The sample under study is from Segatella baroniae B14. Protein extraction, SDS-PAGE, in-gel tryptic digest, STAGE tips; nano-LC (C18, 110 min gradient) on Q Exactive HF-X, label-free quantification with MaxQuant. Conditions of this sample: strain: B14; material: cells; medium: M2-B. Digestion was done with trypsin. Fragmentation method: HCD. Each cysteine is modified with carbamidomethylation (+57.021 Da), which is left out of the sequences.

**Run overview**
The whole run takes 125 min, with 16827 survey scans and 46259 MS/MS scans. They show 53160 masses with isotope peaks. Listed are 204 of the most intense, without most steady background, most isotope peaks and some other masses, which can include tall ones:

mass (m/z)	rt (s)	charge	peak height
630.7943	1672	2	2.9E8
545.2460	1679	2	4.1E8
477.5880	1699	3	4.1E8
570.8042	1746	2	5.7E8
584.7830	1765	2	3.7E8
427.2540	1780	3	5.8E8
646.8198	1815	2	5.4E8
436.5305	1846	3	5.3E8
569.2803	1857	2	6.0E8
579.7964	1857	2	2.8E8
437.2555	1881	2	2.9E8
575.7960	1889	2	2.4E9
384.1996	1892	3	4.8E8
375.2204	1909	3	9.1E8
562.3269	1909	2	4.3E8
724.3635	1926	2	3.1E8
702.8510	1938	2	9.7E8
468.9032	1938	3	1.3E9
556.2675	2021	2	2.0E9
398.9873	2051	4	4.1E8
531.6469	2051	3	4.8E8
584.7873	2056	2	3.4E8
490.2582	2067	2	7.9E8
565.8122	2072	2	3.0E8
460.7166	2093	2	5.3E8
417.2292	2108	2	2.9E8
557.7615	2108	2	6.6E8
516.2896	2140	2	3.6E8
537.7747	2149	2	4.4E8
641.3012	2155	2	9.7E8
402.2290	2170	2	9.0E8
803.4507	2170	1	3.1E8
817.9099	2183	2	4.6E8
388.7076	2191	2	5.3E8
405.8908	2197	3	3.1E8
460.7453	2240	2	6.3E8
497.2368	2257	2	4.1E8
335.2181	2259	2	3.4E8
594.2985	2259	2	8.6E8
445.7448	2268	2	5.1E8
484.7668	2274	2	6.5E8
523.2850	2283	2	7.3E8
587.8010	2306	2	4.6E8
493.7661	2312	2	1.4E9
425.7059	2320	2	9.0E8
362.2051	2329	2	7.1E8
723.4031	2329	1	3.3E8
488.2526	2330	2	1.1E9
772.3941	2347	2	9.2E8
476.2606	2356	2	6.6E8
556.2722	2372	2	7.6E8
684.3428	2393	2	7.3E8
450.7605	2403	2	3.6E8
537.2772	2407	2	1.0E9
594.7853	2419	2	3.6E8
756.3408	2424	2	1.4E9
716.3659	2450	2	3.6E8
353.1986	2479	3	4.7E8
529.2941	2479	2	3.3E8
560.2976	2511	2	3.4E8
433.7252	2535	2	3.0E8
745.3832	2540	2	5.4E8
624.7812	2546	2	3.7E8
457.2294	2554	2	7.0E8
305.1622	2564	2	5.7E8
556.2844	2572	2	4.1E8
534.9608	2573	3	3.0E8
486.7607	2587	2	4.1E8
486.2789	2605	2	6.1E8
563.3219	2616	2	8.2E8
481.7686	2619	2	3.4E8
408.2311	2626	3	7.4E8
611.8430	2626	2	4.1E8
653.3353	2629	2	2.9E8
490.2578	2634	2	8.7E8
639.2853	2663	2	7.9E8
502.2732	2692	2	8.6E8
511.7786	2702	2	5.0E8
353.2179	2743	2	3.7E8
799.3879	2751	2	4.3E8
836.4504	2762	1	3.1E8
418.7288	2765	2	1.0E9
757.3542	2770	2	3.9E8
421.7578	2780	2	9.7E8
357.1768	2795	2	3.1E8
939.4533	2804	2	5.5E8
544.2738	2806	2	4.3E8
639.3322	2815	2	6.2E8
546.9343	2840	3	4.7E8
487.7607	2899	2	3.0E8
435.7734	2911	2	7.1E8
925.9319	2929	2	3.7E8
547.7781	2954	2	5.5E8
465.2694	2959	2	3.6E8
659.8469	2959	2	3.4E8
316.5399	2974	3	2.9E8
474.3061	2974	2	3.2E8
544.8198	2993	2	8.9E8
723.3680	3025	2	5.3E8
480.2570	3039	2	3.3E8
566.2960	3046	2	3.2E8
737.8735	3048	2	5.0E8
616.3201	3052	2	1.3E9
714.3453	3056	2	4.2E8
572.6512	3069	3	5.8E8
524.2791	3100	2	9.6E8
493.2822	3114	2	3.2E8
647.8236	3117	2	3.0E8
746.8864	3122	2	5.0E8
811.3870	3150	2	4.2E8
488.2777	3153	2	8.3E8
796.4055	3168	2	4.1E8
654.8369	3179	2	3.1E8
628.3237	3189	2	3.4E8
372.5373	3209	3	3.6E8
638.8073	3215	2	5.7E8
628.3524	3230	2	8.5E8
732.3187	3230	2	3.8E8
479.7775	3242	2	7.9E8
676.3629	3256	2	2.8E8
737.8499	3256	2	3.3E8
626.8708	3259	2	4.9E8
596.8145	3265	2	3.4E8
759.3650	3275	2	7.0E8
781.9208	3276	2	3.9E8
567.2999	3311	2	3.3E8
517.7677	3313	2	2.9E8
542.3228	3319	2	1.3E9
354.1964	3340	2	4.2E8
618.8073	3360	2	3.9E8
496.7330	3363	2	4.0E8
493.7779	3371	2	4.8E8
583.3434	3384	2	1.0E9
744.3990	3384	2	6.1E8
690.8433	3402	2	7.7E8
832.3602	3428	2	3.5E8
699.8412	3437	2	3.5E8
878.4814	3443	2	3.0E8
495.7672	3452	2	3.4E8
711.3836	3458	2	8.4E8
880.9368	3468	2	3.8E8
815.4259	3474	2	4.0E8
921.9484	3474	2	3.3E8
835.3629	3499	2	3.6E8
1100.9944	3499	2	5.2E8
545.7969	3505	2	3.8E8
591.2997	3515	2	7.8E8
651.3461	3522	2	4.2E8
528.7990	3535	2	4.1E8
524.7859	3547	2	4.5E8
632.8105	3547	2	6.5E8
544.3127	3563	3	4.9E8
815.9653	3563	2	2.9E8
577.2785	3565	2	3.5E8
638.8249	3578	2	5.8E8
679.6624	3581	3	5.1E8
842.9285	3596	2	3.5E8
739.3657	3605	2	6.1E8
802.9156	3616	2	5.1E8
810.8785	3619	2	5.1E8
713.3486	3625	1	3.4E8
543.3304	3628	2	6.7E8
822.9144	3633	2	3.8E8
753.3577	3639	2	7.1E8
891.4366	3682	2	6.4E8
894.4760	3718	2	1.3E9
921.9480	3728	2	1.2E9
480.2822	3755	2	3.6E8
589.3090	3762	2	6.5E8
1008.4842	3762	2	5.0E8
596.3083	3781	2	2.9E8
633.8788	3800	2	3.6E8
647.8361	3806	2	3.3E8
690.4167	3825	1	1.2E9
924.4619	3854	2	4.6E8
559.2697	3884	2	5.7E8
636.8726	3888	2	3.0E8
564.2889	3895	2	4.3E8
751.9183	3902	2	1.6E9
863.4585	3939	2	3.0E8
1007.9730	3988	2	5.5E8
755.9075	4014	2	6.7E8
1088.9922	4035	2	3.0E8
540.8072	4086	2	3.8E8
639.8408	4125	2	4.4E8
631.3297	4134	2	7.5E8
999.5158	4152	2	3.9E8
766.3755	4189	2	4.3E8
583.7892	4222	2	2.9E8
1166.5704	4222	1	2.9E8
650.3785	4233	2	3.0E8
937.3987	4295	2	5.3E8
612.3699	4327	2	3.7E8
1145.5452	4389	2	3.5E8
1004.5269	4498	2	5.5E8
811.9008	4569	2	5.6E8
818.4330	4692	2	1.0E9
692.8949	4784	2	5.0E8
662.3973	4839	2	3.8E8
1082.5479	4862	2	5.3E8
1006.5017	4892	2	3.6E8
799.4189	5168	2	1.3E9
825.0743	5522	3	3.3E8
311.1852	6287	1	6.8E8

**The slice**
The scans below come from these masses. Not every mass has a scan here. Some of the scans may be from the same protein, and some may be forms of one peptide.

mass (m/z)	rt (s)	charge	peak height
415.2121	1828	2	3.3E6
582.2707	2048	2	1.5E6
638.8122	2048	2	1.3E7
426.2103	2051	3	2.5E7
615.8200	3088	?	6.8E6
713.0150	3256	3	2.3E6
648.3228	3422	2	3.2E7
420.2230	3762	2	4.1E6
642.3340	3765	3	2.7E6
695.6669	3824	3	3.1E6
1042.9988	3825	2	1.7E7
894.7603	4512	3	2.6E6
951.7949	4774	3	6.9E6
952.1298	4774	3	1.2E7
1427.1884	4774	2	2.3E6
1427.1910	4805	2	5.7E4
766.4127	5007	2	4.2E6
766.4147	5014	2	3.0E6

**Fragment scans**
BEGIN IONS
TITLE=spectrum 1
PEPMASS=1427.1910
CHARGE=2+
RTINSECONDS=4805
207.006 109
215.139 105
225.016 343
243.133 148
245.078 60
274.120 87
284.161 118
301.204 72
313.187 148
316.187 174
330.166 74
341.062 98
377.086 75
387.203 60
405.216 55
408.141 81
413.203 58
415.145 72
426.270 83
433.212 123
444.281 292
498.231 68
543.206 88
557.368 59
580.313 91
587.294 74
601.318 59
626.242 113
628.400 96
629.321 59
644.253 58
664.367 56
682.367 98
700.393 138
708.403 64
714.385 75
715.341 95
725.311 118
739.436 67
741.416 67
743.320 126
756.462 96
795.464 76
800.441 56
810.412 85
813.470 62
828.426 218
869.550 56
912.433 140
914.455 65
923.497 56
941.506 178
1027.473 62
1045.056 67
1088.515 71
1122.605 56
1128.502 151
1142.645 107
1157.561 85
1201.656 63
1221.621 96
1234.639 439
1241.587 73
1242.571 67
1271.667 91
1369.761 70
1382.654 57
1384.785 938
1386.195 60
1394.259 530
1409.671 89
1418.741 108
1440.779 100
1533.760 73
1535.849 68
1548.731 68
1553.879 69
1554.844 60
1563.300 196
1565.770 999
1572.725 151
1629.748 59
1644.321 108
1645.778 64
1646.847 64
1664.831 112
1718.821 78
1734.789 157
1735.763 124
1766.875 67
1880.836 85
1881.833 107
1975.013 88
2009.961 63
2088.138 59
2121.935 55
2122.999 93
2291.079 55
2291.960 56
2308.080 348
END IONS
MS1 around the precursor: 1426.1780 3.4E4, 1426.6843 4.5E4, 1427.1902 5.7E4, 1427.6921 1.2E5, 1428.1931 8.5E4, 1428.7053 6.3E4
Peptide: LSTMIPSDDQTVPNLLTDNYQNAFR 0.90
What each peak is:
284.161,b3-H2O
405.216,a4
433.212,b4
912.433,y7
1027.473,y8
1128.502,y9
1241.587,y10
1548.731,y13-NH3
1565.770,y13
1646.847,y14-H2O
1664.831,y14
2291.079,y20-NH3
2308.080,y20

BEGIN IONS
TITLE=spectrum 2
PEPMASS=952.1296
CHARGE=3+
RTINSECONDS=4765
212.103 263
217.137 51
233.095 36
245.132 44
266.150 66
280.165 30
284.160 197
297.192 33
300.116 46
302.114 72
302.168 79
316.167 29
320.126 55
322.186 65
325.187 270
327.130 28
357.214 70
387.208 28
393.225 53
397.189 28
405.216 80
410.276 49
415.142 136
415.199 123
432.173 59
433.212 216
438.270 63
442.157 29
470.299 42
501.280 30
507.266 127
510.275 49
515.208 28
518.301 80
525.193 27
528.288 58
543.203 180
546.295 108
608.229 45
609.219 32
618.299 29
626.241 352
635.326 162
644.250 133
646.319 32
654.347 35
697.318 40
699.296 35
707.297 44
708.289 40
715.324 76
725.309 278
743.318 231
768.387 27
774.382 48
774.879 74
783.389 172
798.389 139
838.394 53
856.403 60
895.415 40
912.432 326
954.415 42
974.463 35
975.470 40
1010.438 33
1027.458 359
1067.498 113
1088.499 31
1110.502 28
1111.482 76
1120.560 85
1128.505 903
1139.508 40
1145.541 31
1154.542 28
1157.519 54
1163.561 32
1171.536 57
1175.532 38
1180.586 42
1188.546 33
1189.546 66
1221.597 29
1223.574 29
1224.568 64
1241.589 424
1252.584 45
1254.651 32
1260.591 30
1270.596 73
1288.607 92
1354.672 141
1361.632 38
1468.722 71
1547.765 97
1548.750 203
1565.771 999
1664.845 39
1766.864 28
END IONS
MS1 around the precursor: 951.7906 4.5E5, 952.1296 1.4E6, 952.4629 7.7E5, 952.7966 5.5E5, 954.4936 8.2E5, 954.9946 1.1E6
Peptide: LSTMIPSDDQTVPNLLTDNYQNAFR at M+1 0.99
What each peak is:
212.103,internal PN
217.137,internal MI-CO
233.095,internal TM
245.132,internal MI
284.160,b3-H2O
300.116,internal PSD
302.114,internal STM-H2O
302.168,b3
320.126,internal STM
322.186,y2
325.187,internal PNL
393.225,y3
405.216,a4
415.199,b4-H2O
433.212,b4
438.270,internal PNLL
507.266,y4
518.301,a5
528.288,b5-H2O
543.203,internal PSDDQ
546.295,b5
618.299,y5-NH3
635.326,y5
644.250,internal PSDDQT
654.347,internal PNLLTD
774.382,y13-H2O^2
774.879,y13-NH3^2
783.389,y13^2
798.389,y6
912.432,y7
1010.438,y8-NH3
1027.458,y8
1088.499,b10
1110.502,y9-H2O
1111.482,y9-NH3
1128.505,y9
1145.541,y20-H2O^2
1154.542,y20^2
1171.536,b11-H2O
1189.546,b11
1223.574,y10-H2O
1224.568,y10-NH3
1241.589,y10
1270.596,b12-H2O
1288.607,b12
1354.672,y11
1361.632,y24-H2O^2
1468.722,y12
1547.765,y13-H2O
1548.750,y13-NH3
1565.771,y13
1664.845,y14

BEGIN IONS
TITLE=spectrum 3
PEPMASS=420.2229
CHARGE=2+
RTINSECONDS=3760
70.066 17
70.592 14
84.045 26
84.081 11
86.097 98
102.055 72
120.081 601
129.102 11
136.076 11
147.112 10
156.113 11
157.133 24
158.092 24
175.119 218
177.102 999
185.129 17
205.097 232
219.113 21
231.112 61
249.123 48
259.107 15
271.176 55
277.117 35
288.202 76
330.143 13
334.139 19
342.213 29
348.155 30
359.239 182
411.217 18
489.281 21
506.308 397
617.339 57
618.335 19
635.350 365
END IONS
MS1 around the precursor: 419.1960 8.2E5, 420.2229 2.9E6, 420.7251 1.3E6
Peptide: GFEFAIR 0.99
What each peak is:
84.045,imm(E-H2O)
86.097,imm(L/I)
102.055,imm(E)
120.081,imm(F)
157.133,internal AI-CO
158.092,y1-NH3
175.119,y1
177.102,a2
185.129,internal AI
205.097,b2
219.113,internal FA
249.123,internal FE-CO
259.107,internal FE-H2O
271.176,y2-NH3
277.117,internal FE
288.202,y2
330.143,internal EFA-H2O
334.139,b3
342.213,y3-NH3
348.155,internal EFA
359.239,y3
411.217,prec-H2O^2
489.281,y4-NH3
506.308,y4
617.339,y5-H2O
635.350,y5

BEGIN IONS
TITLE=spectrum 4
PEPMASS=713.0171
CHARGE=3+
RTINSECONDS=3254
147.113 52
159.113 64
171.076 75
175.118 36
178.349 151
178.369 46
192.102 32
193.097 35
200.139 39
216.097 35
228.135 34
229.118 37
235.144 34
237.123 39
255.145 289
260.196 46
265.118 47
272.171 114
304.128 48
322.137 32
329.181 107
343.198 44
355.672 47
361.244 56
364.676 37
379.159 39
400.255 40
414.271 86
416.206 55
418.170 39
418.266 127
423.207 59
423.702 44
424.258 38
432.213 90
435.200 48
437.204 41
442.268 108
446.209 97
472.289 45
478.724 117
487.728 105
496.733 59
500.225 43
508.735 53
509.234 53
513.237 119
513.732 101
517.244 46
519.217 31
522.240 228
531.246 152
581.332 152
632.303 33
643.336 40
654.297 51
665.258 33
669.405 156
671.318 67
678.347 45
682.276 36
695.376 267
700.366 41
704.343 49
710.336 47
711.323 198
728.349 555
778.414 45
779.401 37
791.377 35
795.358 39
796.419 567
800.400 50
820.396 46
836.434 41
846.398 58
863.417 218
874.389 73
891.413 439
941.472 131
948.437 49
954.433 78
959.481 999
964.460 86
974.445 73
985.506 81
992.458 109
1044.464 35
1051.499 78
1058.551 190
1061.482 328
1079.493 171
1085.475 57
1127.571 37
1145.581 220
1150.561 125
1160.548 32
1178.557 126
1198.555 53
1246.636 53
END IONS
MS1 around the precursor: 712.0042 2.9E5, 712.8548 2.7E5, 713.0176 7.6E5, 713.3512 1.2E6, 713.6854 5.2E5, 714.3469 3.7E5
Peptide: QMRPSAGYTSVYTNYGTIK 0.99
What each peak is:
147.113,y1
216.097,internal TN
237.123,internal YT-CO
260.196,y2
265.118,internal YT
304.128,internal GYT-H2O
322.137,internal GYT
355.672,b7-H2O^2
361.244,y3
364.676,b7^2
379.159,internal YTN
400.255,y4-H2O
416.206,b3
418.266,y4
437.204,b8-H2O^2
446.209,b8^2
487.728,b9-H2O^2
496.733,b9^2
531.246,b10-H2O^2
581.332,y5
654.297,b6-NH3
678.347,y6-NH3
695.376,y6
710.336,b7-H2O
711.323,b7-NH3
728.349,b7
778.414,y7-H2O
796.419,y7
863.417,a8
874.389,b8-NH3
891.413,b8
941.472,y8-H2O
959.481,y8
964.460,a9
974.445,b9-H2O
992.458,b9
1051.499,a10
1058.551,y9
1061.482,b10-H2O
1079.493,b10
1127.571,y10-H2O
1145.581,y10
1150.561,a11
1160.548,b11-H2O
1178.557,b11
1246.636,y11

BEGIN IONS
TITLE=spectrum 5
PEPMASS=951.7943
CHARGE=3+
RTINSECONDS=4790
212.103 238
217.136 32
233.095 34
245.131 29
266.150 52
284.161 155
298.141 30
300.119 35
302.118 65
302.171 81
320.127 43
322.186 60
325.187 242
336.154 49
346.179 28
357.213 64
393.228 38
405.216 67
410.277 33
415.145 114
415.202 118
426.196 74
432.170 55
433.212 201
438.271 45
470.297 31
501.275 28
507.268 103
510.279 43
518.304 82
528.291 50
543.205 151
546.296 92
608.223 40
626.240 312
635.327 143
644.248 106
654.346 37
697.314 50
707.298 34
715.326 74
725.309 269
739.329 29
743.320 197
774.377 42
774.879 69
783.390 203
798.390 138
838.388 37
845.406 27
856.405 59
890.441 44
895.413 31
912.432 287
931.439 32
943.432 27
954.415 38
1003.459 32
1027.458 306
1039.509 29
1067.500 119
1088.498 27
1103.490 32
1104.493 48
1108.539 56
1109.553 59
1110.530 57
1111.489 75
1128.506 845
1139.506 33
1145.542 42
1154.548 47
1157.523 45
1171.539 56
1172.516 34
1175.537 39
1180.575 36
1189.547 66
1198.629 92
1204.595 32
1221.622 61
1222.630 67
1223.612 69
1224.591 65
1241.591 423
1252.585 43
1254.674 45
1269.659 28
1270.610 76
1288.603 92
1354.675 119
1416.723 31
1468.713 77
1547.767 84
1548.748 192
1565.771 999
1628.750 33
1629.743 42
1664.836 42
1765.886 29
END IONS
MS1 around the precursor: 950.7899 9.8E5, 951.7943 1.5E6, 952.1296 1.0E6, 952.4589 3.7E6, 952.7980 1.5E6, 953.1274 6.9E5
The same neutral mass as scan 1, at another charge and at about the same time. The peaks in common include scan 1's b4, y7, y8, y9, y10, y13 and y14.
Peptide: LSTMIPSDDQTVPNLLTDNYQNAFR 0.99
What each peak is:
212.103,internal PN
217.136,internal MI-CO
233.095,internal TM
245.131,internal MI
284.161,b3-H2O
300.119,internal PSD
302.118,internal STM-H2O
302.171,b3
320.127,internal STM
322.186,y2
325.187,internal PNL
346.179,internal TMI
393.228,y3
405.216,a4
415.145,internal PSDD
415.202,b4-H2O
433.212,b4
438.271,internal PNLL
507.268,y4
518.304,a5
543.205,internal PSDDQ
546.296,b5
635.327,y5
644.248,internal PSDDQT
654.346,internal PNLLTD
774.377,y13-H2O^2
774.879,y13-NH3^2
783.390,y13^2
798.390,y6
845.406,b8
895.413,y7-NH3
912.432,y7
1027.458,y8
1088.498,b10
1111.489,y9-NH3
1128.506,y9
1145.542,y20-H2O^2
1154.548,y20^2
1171.539,b11-H2O
1172.516,b11-NH3
1189.547,b11
1241.591,y10
1270.610,b12-H2O
1288.603,b12
1354.675,y11
1468.713,y12
1547.767,y13-H2O
1548.748,y13-NH3
1565.771,y13
1664.836,y14
1765.886,y15

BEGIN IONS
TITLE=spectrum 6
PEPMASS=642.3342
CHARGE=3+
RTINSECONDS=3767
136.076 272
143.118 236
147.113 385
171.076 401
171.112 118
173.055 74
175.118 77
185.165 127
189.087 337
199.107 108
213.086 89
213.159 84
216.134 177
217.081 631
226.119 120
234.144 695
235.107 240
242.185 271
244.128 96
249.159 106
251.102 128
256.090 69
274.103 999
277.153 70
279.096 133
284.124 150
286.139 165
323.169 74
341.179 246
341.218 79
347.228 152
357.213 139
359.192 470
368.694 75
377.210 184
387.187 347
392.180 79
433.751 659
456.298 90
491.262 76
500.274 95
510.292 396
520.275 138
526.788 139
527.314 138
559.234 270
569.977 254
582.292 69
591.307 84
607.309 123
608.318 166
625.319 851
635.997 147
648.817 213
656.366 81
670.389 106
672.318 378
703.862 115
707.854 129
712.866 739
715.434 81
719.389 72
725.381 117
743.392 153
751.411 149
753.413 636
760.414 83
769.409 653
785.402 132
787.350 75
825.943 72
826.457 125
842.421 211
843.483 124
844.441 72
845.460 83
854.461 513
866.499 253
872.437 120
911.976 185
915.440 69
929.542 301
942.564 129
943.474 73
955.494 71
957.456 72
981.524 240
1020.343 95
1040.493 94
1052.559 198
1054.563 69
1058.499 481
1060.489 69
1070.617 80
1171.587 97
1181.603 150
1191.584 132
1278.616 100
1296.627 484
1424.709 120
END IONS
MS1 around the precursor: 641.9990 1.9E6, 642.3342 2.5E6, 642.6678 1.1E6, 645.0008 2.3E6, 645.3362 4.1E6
Peptide: TDGIIKDEADLKDYLSK at M+1 0.99
What each peak is:
136.076,imm(Y)
143.118,internal GI-CO
147.113,y1
171.112,internal GI
173.055,internal DG
189.087,a2
216.134,y2-H2O
217.081,b2
234.144,y2
242.185,internal IK
244.128,internal KD
249.159,internal YL-CO
251.102,internal DY-CO
256.090,b3-H2O
274.103,b3
277.153,internal YL
279.096,internal DY
286.139,internal DGI
347.228,y3
357.213,internal IKD
359.192,a4
368.694,y6-NH3^2
377.210,y6^2
387.187,b4
392.180,internal DYL
433.751,y7^2
491.262,y8^2
500.274,b5
510.292,y4
520.275,internal LKDY
526.788,y9^2
569.977,y15^3
591.307,y10^2
607.309,y5-H2O
608.318,y16^3
625.319,y5
635.997,prec-H2O^3
648.817,y11^2
703.862,y12-H2O^2
707.854,b13^2
712.866,y12^2
725.381,b7-H2O
743.392,b7
753.413,y6
769.409,y13^2
825.943,y14^2
844.441,a8
845.460,y15-H2O^2
854.461,y15^2
866.499,y7
872.437,b8
911.976,y16^2
943.474,b9
981.524,y8
1040.493,b10-H2O
1052.559,y9
1058.499,b10
1171.587,b11
1181.603,y10
1278.616,y11-H2O
1296.627,y11

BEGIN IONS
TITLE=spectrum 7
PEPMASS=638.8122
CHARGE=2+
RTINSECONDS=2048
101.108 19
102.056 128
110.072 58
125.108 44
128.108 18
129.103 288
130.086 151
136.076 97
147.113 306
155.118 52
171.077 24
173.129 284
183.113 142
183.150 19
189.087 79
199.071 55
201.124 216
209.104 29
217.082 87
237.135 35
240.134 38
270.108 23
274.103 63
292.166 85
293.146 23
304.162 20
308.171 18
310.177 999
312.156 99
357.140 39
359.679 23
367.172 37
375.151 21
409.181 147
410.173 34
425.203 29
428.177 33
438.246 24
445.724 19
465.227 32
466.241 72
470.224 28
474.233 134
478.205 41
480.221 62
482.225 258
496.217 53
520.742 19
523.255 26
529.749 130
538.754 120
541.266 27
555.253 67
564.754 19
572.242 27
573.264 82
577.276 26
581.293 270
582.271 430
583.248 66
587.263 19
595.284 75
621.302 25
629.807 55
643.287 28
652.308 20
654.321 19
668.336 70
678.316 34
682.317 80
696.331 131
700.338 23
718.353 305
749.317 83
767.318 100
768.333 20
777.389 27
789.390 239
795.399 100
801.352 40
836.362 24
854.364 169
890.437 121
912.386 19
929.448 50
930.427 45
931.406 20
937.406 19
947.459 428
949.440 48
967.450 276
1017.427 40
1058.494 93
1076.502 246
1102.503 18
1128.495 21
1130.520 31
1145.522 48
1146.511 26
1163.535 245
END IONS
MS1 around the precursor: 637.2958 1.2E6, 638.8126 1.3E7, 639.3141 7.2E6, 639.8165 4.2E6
Peptide: LSEGTAHVGDYK 0.99
What each peak is:
101.108,imm(K)
102.056,imm(E)
110.072,imm(H)
129.103,y1-H2O
130.086,y1-NH3
136.076,imm(Y)
147.113,y1
173.129,a2
183.113,b2-H2O
189.087,internal SE-CO
199.071,internal SE-H2O
201.124,b2
209.104,internal AH
217.082,internal SE
237.135,internal HV
274.103,internal SEG
292.166,y2-H2O
308.171,internal AHV
310.177,y2
312.156,b3-H2O
359.679,y6^2
367.172,internal GTAH
375.151,internal SEGT
409.181,internal HVGD
425.203,y3
445.724,y8^2
465.227,y9-H2O^2
470.224,b5-H2O
474.233,y9^2
482.225,y4
529.749,y10-H2O^2
538.754,y10^2
541.266,b6-H2O
573.264,y11-H2O^2
581.293,y5
582.271,y11^2
629.807,prec-H2O^2
668.336,a7
678.316,b7-H2O
696.331,b7
700.338,y6-H2O
718.353,y6
777.389,b8-H2O
789.390,y7
795.399,b8
890.437,y8
929.448,y9-H2O
930.427,y9-NH3
947.459,y9
949.440,b10-H2O
967.450,b10
1058.494,y10-H2O
1076.502,y10
1130.520,b11
1145.522,y11-H2O
1146.511,y11-NH3
1163.535,y11

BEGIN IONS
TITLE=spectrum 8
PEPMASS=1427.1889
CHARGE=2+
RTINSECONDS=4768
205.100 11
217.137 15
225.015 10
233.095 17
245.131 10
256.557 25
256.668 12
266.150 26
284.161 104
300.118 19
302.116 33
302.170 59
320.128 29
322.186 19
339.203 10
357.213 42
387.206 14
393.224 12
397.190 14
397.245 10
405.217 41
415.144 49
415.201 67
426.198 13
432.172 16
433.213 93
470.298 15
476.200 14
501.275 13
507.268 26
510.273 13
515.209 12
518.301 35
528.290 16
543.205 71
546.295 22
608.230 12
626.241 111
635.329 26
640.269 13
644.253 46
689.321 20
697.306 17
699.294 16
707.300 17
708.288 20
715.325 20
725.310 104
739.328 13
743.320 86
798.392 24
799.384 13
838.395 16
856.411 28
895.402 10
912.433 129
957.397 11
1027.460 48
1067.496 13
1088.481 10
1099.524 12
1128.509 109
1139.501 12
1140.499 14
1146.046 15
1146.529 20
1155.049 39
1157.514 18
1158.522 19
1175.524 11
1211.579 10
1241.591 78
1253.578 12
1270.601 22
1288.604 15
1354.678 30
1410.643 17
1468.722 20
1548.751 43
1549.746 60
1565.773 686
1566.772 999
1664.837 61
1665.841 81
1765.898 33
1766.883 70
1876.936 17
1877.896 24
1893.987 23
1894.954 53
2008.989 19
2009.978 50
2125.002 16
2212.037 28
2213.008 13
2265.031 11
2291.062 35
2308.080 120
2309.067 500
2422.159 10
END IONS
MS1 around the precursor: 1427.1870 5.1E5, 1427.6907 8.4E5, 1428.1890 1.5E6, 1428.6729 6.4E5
Same neutral mass as scan 5, at another charge and at about the same time. Shared peaks include scan 5's y8, y9, y10, y11, y12, y13, y14 and y15.
Peptide: LSTMIPSDDQTVPNLLTDNYQNAFR 0.99
What each peak is:
284.161,b3-H2O
300.118,internal PSD
302.116,internal STM-H2O
302.170,b3
320.128,internal STM
322.186,y2
393.224,y3
405.217,a4
415.144,internal PSDD
415.201,b4-H2O
433.213,b4
507.268,y4
518.301,a5
528.290,b5-H2O
543.205,internal PSDDQ
546.295,b5
635.329,y5
644.253,internal PSDDQT
798.392,y6
895.402,y7-NH3
912.433,y7
1027.460,y8
1088.481,b10
1128.509,y9
1146.046,y20-NH3^2
1241.591,y10
1270.601,b12-H2O
1288.604,b12
1354.678,y11
1468.722,y12
1548.751,y13-NH3
1549.746,y13-NH3 13C
1565.773,y13
1566.772,y13 13C
1664.837,y14
1665.841,y14 13C
1765.898,y15
1876.936,y16-NH3
2008.989,y17
2291.062,y20-NH3
2308.080,y20

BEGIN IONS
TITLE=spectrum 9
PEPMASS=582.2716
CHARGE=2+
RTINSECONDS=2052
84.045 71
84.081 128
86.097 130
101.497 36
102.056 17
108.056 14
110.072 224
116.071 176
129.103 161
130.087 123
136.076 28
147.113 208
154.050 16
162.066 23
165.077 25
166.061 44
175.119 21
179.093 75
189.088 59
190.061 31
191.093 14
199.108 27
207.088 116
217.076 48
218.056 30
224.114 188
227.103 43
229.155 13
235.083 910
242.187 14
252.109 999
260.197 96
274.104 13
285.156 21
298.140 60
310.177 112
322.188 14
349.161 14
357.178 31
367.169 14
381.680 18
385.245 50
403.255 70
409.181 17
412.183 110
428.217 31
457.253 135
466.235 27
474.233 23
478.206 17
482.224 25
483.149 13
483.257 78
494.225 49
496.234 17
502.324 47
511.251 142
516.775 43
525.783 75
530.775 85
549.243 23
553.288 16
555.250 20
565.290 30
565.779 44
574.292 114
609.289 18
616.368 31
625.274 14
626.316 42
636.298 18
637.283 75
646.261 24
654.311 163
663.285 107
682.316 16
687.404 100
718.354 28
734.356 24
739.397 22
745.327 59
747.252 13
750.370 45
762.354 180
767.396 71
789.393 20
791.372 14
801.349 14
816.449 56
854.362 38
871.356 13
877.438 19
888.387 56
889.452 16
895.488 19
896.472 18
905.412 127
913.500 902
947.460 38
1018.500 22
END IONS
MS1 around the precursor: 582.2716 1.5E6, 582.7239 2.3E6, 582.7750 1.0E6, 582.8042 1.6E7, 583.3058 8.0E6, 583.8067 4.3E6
Compared with scan 7, the neutral mass is about 113.08 Da lighter. Recurring here: that scan's y1, y2, y4, y6, y7, y9 and y9^2. Shifted by that mass: that scan's b8 to 682.316 (b7 here), b10 to 854.362 (b9 here).
Peptide: SEGTAHVGDYK 0.70
What each peak is:
84.045,imm(E-H2O)
84.081,imm(K-NH3)
102.056,imm(E)
110.072,imm(H)
129.103,y1-H2O
130.087,y1-NH3
136.076,imm(Y)
147.113,y1
189.088,a2
274.104,b3
310.177,y2
474.233,y9^2
482.224,y4
682.316,b7
718.354,y6
789.393,y7
854.362,b9
947.460,y9

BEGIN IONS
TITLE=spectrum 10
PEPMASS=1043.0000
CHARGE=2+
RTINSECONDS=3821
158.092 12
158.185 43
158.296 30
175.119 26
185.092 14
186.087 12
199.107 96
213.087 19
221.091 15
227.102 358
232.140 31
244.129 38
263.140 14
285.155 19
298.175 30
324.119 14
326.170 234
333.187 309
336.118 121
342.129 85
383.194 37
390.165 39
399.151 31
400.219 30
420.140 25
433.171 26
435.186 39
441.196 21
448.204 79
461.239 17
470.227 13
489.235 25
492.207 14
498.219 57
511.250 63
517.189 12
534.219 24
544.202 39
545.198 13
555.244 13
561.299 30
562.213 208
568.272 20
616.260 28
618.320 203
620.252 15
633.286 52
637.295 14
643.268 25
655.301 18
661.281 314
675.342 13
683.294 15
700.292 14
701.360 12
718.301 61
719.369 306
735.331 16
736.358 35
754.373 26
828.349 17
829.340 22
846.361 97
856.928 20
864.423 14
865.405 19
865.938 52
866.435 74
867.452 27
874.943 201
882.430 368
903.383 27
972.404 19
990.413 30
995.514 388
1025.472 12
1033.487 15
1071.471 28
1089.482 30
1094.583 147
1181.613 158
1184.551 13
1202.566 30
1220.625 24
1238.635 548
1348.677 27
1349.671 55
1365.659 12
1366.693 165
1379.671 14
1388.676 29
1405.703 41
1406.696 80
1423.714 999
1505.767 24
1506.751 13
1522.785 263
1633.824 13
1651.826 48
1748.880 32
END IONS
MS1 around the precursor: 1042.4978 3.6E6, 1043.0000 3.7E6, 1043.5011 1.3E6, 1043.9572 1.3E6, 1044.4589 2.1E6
Peptide: YGDPEVGQGSVLYTGLDTGR at M+1 0.99
What each peak is:
158.092,y1-NH3
175.119,y1
185.092,internal DP-CO
186.087,internal GQ
199.107,internal PE-CO
213.087,internal DP
221.091,b2
227.102,internal PE
232.140,y2
244.129,internal GSV
285.155,internal VGQ
324.119,internal DPE-H2O
326.170,internal PEV
333.187,y3
336.118,b3
342.129,internal DPE
383.194,internal PEVG
399.151,internal GDPE
433.171,b4
441.196,internal DPEV
511.250,internal PEVGQ
534.219,a5
544.202,b5-H2O
561.299,y5
562.213,b5
568.272,internal PEVGQG
618.320,y6
633.286,a6
643.268,b6-H2O
661.281,b6
675.342,y13-NH3^2
700.292,b7-H2O
701.360,y7-H2O
718.301,b7
719.369,y7
828.349,b8-H2O
829.340,b8-NH3
846.361,b8
864.423,y8-H2O
865.405,y8-NH3
865.938,y17-H2O^2
866.435,y17-NH3^2
874.943,y17^2
882.430,y8
903.383,b9
972.404,b10-H2O
990.413,b10
995.514,y9
1033.487,prec-H2O^2
1071.471,b11-H2O
1089.482,b11
1094.583,y10
1181.613,y11
1184.551,b12-H2O
1202.566,b12
1220.625,y12-H2O
1238.635,y12
1348.677,y13-H2O
1349.671,y13-NH3
1366.693,y13
1405.703,y14-H2O
1406.696,y14-NH3
1423.714,y14
1505.767,y15-NH3
1522.785,y15
1633.824,y16-H2O
1651.826,y16
1748.880,y17

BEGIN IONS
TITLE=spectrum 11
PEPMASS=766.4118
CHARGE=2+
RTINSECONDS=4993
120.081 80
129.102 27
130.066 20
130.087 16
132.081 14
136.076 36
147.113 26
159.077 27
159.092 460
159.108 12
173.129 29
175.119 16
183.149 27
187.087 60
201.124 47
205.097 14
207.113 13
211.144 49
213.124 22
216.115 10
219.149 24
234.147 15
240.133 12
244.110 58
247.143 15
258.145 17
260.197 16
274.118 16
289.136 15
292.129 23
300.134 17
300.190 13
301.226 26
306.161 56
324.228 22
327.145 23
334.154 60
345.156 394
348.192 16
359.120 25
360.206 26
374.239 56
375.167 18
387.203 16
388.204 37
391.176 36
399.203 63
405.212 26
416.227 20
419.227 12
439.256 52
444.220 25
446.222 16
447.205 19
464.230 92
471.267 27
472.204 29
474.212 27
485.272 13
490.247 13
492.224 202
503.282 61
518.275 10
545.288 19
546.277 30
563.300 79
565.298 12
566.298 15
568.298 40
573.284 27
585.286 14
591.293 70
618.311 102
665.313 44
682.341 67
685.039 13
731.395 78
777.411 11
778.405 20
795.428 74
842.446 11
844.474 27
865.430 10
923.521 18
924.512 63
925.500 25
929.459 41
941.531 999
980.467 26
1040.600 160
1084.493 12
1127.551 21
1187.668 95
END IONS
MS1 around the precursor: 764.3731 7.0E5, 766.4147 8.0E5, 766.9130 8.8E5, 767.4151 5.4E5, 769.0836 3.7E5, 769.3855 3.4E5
Peptide: TGWFVPLIDENLK 0.99
What each peak is:
120.081,imm(F)
129.102,y1-H2O
130.087,y1-NH3
147.113,y1
159.077,b2
159.092,imm(W)
183.149,internal PL-CO
211.144,internal PL
216.115,internal GW-CO
219.149,internal FV-CO
244.110,internal GW
247.143,internal FV
260.197,y2
306.161,internal WF-CO
324.228,internal PLI
327.145,b3-H2O
334.154,internal WF
345.156,b3
359.120,internal DEN
374.239,y3
391.176,internal GWF
439.256,internal PLID
464.230,a4
471.267,y8^2
472.204,internal IDEN
474.212,b4-H2O
485.272,y4-H2O
490.247,internal GWFV
492.224,b4
503.282,y4
563.300,a5
568.298,internal PLIDE
573.284,b5-H2O
591.293,b5
618.311,y5
682.341,internal PLIDEN
731.395,y6
844.474,y7
923.521,y8-H2O
924.512,y8-NH3
941.531,y8
1040.600,y9
1187.668,y10

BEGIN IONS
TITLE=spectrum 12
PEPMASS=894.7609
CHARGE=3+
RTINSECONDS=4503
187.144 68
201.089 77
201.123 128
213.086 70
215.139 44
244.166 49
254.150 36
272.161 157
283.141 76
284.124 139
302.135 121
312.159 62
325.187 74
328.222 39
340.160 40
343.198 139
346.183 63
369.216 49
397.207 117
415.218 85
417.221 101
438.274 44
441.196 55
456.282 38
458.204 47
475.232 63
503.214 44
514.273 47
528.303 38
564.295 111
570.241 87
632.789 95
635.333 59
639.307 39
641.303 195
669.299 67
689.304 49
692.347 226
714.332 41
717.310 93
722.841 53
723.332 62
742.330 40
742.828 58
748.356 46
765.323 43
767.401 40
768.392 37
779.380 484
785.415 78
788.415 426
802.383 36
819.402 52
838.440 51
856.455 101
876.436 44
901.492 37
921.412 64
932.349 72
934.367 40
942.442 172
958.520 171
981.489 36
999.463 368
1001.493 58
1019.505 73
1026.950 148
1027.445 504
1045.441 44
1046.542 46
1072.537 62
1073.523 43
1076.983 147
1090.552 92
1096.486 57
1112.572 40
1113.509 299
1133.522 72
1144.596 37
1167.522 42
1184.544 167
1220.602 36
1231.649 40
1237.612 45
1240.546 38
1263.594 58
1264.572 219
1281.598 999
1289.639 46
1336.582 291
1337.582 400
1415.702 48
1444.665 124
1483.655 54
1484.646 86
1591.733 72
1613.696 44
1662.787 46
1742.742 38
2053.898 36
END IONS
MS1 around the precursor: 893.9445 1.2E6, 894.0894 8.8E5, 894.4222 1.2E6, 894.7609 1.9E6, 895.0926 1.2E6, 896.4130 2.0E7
Peptide: SIAALSGNAAYAFYPANGYSGAFAGNR at M+1 0.99
What each peak is:
201.123,b2
244.166,a3
254.150,b3-H2O
272.161,b3
283.141,internal PAN
325.187,b4-H2O
340.160,internal PANG
343.198,b4
346.183,y3
417.221,y4
438.274,b5-H2O
456.282,b5
564.295,y5
632.789,y13-NH3^2
641.303,y13^2
692.347,y7
722.841,y14^2
767.401,b9-H2O
768.392,b9-NH3
779.380,y8
785.415,b9
838.440,b10-H2O
856.455,b10
942.442,y9
999.463,y10
1072.537,b12-H2O
1073.523,b12-NH3
1090.552,b12
1096.486,y11-NH3
1113.509,y11
1167.522,y12-NH3
1184.544,y12
1220.602,b13-NH3
1237.612,b13
1263.594,y13-H2O
1264.572,y13-NH3
1281.598,y13
1444.665,y14
1591.733,y15

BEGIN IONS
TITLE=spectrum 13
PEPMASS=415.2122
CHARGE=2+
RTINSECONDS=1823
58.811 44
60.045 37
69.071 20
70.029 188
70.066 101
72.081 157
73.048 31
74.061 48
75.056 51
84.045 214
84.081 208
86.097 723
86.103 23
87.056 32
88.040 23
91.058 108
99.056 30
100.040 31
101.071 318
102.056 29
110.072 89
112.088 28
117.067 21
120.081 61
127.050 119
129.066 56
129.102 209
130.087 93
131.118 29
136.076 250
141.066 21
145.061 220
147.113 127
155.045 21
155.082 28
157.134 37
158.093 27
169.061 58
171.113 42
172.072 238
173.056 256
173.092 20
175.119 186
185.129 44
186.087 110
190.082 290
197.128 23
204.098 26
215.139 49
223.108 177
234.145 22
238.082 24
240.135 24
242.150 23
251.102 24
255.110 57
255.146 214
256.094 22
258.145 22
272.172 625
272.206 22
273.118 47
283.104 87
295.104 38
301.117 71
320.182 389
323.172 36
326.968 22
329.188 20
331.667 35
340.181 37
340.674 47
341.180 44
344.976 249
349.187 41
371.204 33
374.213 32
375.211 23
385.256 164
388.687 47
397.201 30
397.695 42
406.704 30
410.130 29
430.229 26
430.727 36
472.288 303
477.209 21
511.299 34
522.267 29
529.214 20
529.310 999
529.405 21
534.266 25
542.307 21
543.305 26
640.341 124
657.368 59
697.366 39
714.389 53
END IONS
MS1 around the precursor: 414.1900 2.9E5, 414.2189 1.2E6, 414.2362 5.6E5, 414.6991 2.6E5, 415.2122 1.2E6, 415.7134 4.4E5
Peptide: N[Deamidated]GQGSLPR 0.99
What each peak is:
60.045,imm(S)
70.066,imm(P)
84.045,imm(Q-NH3)
86.097,imm(L/I)
88.040,a1
101.071,imm(Q)
112.088,imm(R-NH3)
145.061,a2
155.045,b2-H2O
158.093,y1-NH3
173.056,b2
175.119,y1
186.087,internal GQ
240.135,internal GSL-H2O
255.146,y2-NH3
258.145,internal GSL
272.172,y2
273.118,a3
283.104,b3-H2O
301.117,b3
320.182,y6-H2O^2
329.188,y6^2
349.187,y7-NH3^2
385.256,y3
472.288,y4
511.299,y5-H2O
529.310,y5
640.341,y6-NH3
657.368,y6
697.366,y7-NH3
714.389,y7

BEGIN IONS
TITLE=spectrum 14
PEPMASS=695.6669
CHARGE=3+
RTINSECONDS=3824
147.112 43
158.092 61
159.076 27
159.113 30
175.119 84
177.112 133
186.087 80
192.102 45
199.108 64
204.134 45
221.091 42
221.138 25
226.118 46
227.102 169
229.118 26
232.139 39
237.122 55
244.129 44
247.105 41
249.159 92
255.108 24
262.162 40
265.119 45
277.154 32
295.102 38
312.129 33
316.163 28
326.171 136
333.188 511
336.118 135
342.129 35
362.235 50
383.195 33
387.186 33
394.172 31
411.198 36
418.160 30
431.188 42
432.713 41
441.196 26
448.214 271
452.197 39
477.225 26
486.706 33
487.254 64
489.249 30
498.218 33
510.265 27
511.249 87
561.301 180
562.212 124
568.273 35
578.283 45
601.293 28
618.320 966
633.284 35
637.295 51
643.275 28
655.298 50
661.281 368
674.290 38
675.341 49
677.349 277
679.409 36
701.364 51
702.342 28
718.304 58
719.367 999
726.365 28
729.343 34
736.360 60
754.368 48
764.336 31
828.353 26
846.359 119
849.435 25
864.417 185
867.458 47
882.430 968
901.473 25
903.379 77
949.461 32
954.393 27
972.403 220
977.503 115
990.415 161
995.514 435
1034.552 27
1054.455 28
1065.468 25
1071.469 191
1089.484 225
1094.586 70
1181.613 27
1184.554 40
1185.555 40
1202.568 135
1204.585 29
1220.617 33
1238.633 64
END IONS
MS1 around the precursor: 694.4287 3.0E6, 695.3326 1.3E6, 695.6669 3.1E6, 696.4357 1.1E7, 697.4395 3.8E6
Peptide: YGDPEVGQGSVLYTGLDTGR at M+1 0.99
What each peak is:
158.092,y1-NH3
159.076,internal TG
175.119,y1
186.087,internal GQ
199.108,internal PE-CO
221.091,b2
226.118,internal GSV-H2O
227.102,internal PE
229.118,internal EV
232.139,y2
237.122,internal YT-CO
244.129,internal GSV
247.105,internal YT-H2O
249.159,internal LY-CO
265.119,internal YT
277.154,internal LY
316.163,y3-NH3
326.171,internal PEV
333.188,y3
336.118,b3
342.129,internal DPE
383.195,internal PEVG
387.186,internal TGLD
431.188,y4-NH3
432.713,y8-H2O^2
441.196,internal DPEV
448.214,y4
511.249,internal PEVGQ
561.301,y5
562.212,b5
568.273,internal PEVGQG
601.293,y6-NH3
618.320,y6
633.284,a6
643.275,b6-H2O
661.281,b6
675.341,y13-NH3^2
702.342,y7-NH3
718.304,b7
719.367,y7
828.353,b8-H2O
846.359,b8
864.417,y8-H2O
882.430,y8
903.379,b9
972.403,b10-H2O
977.503,y9-H2O
990.415,b10
995.514,y9
1071.469,b11-H2O
1089.484,b11
1094.586,y10
1181.613,y11
1184.554,b12-H2O
1185.555,b12-H2O 13C
1202.568,b12
1220.617,y12-H2O
1238.633,y12

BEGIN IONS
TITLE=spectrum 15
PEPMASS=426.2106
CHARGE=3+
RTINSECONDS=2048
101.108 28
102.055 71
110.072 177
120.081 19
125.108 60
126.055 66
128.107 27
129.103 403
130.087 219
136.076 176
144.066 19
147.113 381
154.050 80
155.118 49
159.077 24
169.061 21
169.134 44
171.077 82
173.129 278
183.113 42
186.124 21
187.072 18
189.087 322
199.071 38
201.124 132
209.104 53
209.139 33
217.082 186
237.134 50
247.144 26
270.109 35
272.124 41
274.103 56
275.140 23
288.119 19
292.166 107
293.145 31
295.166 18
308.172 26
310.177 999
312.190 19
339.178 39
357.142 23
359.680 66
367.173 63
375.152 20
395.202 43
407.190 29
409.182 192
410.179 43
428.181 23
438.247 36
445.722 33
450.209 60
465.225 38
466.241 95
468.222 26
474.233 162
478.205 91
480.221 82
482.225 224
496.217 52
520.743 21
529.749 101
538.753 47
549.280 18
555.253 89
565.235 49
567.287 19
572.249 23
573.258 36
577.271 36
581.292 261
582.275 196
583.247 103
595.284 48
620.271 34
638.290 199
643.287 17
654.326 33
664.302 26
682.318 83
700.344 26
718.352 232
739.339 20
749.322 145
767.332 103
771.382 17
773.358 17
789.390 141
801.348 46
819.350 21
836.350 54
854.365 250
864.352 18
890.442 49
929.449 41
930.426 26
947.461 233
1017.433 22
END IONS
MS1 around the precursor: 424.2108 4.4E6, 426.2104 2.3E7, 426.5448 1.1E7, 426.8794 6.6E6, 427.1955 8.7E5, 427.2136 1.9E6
The same neutral mass as scan 7, in a different charge state and at about the same time. Recurring here: that scan's y6^2, y7, y8, y8^2, y9, y9^2, y10^2 and y11^2.
Peptide: LSEGTAHVGDYK 0.99
What each peak is:
101.108,imm(K)
102.055,imm(E)
110.072,imm(H)
129.103,y1-H2O
130.087,y1-NH3
136.076,imm(Y)
147.113,y1
159.077,internal GT
169.061,internal EG-H2O
173.129,a2
183.113,b2-H2O
187.072,internal EG
189.087,internal SE-CO
199.071,internal SE-H2O
201.124,b2
209.104,internal AH
209.139,internal HV-CO
217.082,internal SE
237.134,internal HV
270.109,internal EGT-H2O
272.124,internal VGD
274.103,internal SEG
288.119,internal EGT
292.166,y2-H2O
308.172,internal AHV
310.177,y2
359.680,y6^2
367.173,internal GTAH
375.152,internal SEGT
395.202,y7^2
407.190,y3-H2O
409.182,internal HVGD
445.722,y8^2
465.225,y9-H2O^2
474.233,y9^2
482.225,y4
529.749,y10-H2O^2
538.753,y10^2
581.292,y5
582.275,y11^2
700.344,y6-H2O
718.352,y6
771.382,y7-H2O
789.390,y7
890.442,y8
929.449,y9-H2O
930.426,y9-NH3
947.461,y9

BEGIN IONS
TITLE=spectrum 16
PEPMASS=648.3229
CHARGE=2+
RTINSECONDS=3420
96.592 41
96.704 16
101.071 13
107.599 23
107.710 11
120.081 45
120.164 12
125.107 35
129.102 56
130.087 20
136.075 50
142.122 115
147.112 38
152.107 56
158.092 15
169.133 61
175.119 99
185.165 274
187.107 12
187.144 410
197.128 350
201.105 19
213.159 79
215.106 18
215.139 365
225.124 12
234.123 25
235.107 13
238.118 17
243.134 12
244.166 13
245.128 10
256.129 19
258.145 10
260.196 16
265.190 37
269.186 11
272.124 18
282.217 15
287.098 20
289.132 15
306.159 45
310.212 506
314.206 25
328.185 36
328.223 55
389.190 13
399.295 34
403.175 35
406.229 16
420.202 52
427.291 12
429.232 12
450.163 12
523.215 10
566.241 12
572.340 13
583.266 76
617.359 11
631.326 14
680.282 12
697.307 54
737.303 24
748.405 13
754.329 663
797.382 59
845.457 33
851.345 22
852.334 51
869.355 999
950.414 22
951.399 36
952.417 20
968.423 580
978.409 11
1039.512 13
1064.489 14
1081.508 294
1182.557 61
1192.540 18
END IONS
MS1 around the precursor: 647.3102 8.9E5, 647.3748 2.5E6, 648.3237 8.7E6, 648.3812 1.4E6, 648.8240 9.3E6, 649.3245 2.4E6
Peptide: LTLVDGNYNMR 0.99
What each peak is:
136.075,imm(Y)
158.092,y1-NH3
175.119,y1
185.165,internal LV-CO
187.144,a2
197.128,b2-H2O
213.159,internal LV
215.139,b2
272.124,internal VDG
287.098,internal DGN
289.132,y2-NH3
306.159,y2
310.212,b3-H2O
314.206,internal TLV
328.185,internal LVD
328.223,b3
399.295,a4
403.175,y3-NH3
420.202,y3
427.291,b4
429.232,internal TLVD
450.163,internal DGNY
566.241,y4-NH3
583.266,y4
680.282,y5-NH3
697.307,y5
737.303,y6-NH3
754.329,y6
851.345,y7-H2O
852.334,y7-NH3
869.355,y7
950.414,y8-H2O
951.399,y8-NH3
968.423,y8
1064.489,y9-NH3
1081.508,y9
1182.557,y10

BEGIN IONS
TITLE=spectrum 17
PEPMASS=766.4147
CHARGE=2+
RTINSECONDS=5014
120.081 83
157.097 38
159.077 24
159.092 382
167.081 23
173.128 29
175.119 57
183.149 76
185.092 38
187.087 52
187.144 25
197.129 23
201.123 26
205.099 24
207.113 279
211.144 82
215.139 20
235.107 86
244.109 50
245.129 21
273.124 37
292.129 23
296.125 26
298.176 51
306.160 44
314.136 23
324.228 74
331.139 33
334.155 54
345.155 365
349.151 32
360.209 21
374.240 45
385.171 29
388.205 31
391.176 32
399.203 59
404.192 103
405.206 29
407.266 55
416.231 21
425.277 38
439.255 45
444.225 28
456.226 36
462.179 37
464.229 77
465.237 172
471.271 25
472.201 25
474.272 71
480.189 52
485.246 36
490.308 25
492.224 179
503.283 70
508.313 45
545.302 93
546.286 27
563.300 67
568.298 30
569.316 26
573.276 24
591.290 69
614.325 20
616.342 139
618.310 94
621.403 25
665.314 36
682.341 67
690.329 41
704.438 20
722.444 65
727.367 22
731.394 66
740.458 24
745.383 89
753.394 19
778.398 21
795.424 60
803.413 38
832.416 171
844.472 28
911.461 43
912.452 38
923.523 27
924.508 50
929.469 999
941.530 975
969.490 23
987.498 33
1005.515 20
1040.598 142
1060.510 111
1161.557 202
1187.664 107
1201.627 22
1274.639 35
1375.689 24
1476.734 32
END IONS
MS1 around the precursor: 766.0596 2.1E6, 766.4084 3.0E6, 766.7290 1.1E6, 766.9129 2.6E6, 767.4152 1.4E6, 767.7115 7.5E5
The same precursor as scan 11 and at about the same time. Recurring here: that scan's y4, y5, y6, y7, y8, y8^2, y9 and y10.
Peptide: TGWFVPLIDENLK 0.90
What each peak is:
120.081,imm(F)
159.077,b2
159.092,imm(W)
324.228,internal PLI
345.155,b3
374.240,y3
391.176,internal GWF
439.255,internal PLID
464.229,a4
471.271,y8^2
472.201,internal IDEN
492.224,b4
503.283,y4
563.300,a5
568.298,internal PLIDE
573.276,b5-H2O
591.290,b5
618.310,y5
682.341,internal PLIDEN
731.394,y6
844.472,y7
923.523,y8-H2O
924.508,y8-NH3
941.530,y8
1040.598,y9
1187.664,y10

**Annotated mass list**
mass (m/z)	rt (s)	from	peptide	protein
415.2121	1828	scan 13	N[Deamidated]GQGSLPR	TonB-dependent receptor, plug (D8DVB1)
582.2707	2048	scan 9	SEGTAHVGDYK (uncertain)	TonB-dependent receptor, plug (D8DVB1), if the peptide is right
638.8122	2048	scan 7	LSEGTAHVGDYK	TonB-dependent receptor, plug (D8DVB1)
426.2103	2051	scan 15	LSEGTAHVGDYK	TonB-dependent receptor, plug (D8DVB1)
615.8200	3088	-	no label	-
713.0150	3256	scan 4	QMRPSAGYTSVYTNYGTIK	TonB-dependent receptor, plug (D8DVB1)
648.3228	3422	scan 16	LTLVDGNYNMR	TonB-dependent receptor, plug (D8DVB1)
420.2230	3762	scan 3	GFEFAIR	TonB-dependent receptor, plug (D8DVB1)
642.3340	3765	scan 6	TDGIIKDEADLKDYLSK at M+1	TonB-dependent receptor, plug (D8DVB1)
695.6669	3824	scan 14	YGDPEVGQGSVLYTGLDTGR at M+1	TonB-dependent receptor, plug (D8DVB1)
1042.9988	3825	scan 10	YGDPEVGQGSVLYTGLDTGR at M+1	TonB-dependent receptor, plug (D8DVB1)
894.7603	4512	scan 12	SIAALSGNAAYAFYPANGYSGAFAGNR at M+1	TonB-dependent receptor, plug (D8DVB1)
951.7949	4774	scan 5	LSTMIPSDDQTVPNLLTDNYQNAFR	TonB-dependent receptor, plug (D8DVB1)
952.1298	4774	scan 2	LSTMIPSDDQTVPNLLTDNYQNAFR at M+1	TonB-dependent receptor, plug (D8DVB1)
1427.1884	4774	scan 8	LSTMIPSDDQTVPNLLTDNYQNAFR	TonB-dependent receptor, plug (D8DVB1)
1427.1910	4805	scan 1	LSTMIPSDDQTVPNLLTDNYQNAFR	TonB-dependent receptor, plug (D8DVB1)
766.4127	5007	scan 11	TGWFVPLIDENLK	TonB-dependent receptor, plug (D8DVB1)
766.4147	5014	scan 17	TGWFVPLIDENLK	TonB-dependent receptor, plug (D8DVB1)

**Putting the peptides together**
- Scans 1, 2, 3, 4, 5, 6, 7, 8, 10, 11, 12, 13, 14, 15, 16 and 17: 10 peptides of TonB-dependent receptor, plug (PBR_0911, D8DVB1, Segatella baroniae). These scans cover residues 682-708, 712-724, 762-780, 783-789, 866-882, 885-896, 956-999 and 1053-1072 of its 1087 residues. Scan 9 may belong here too.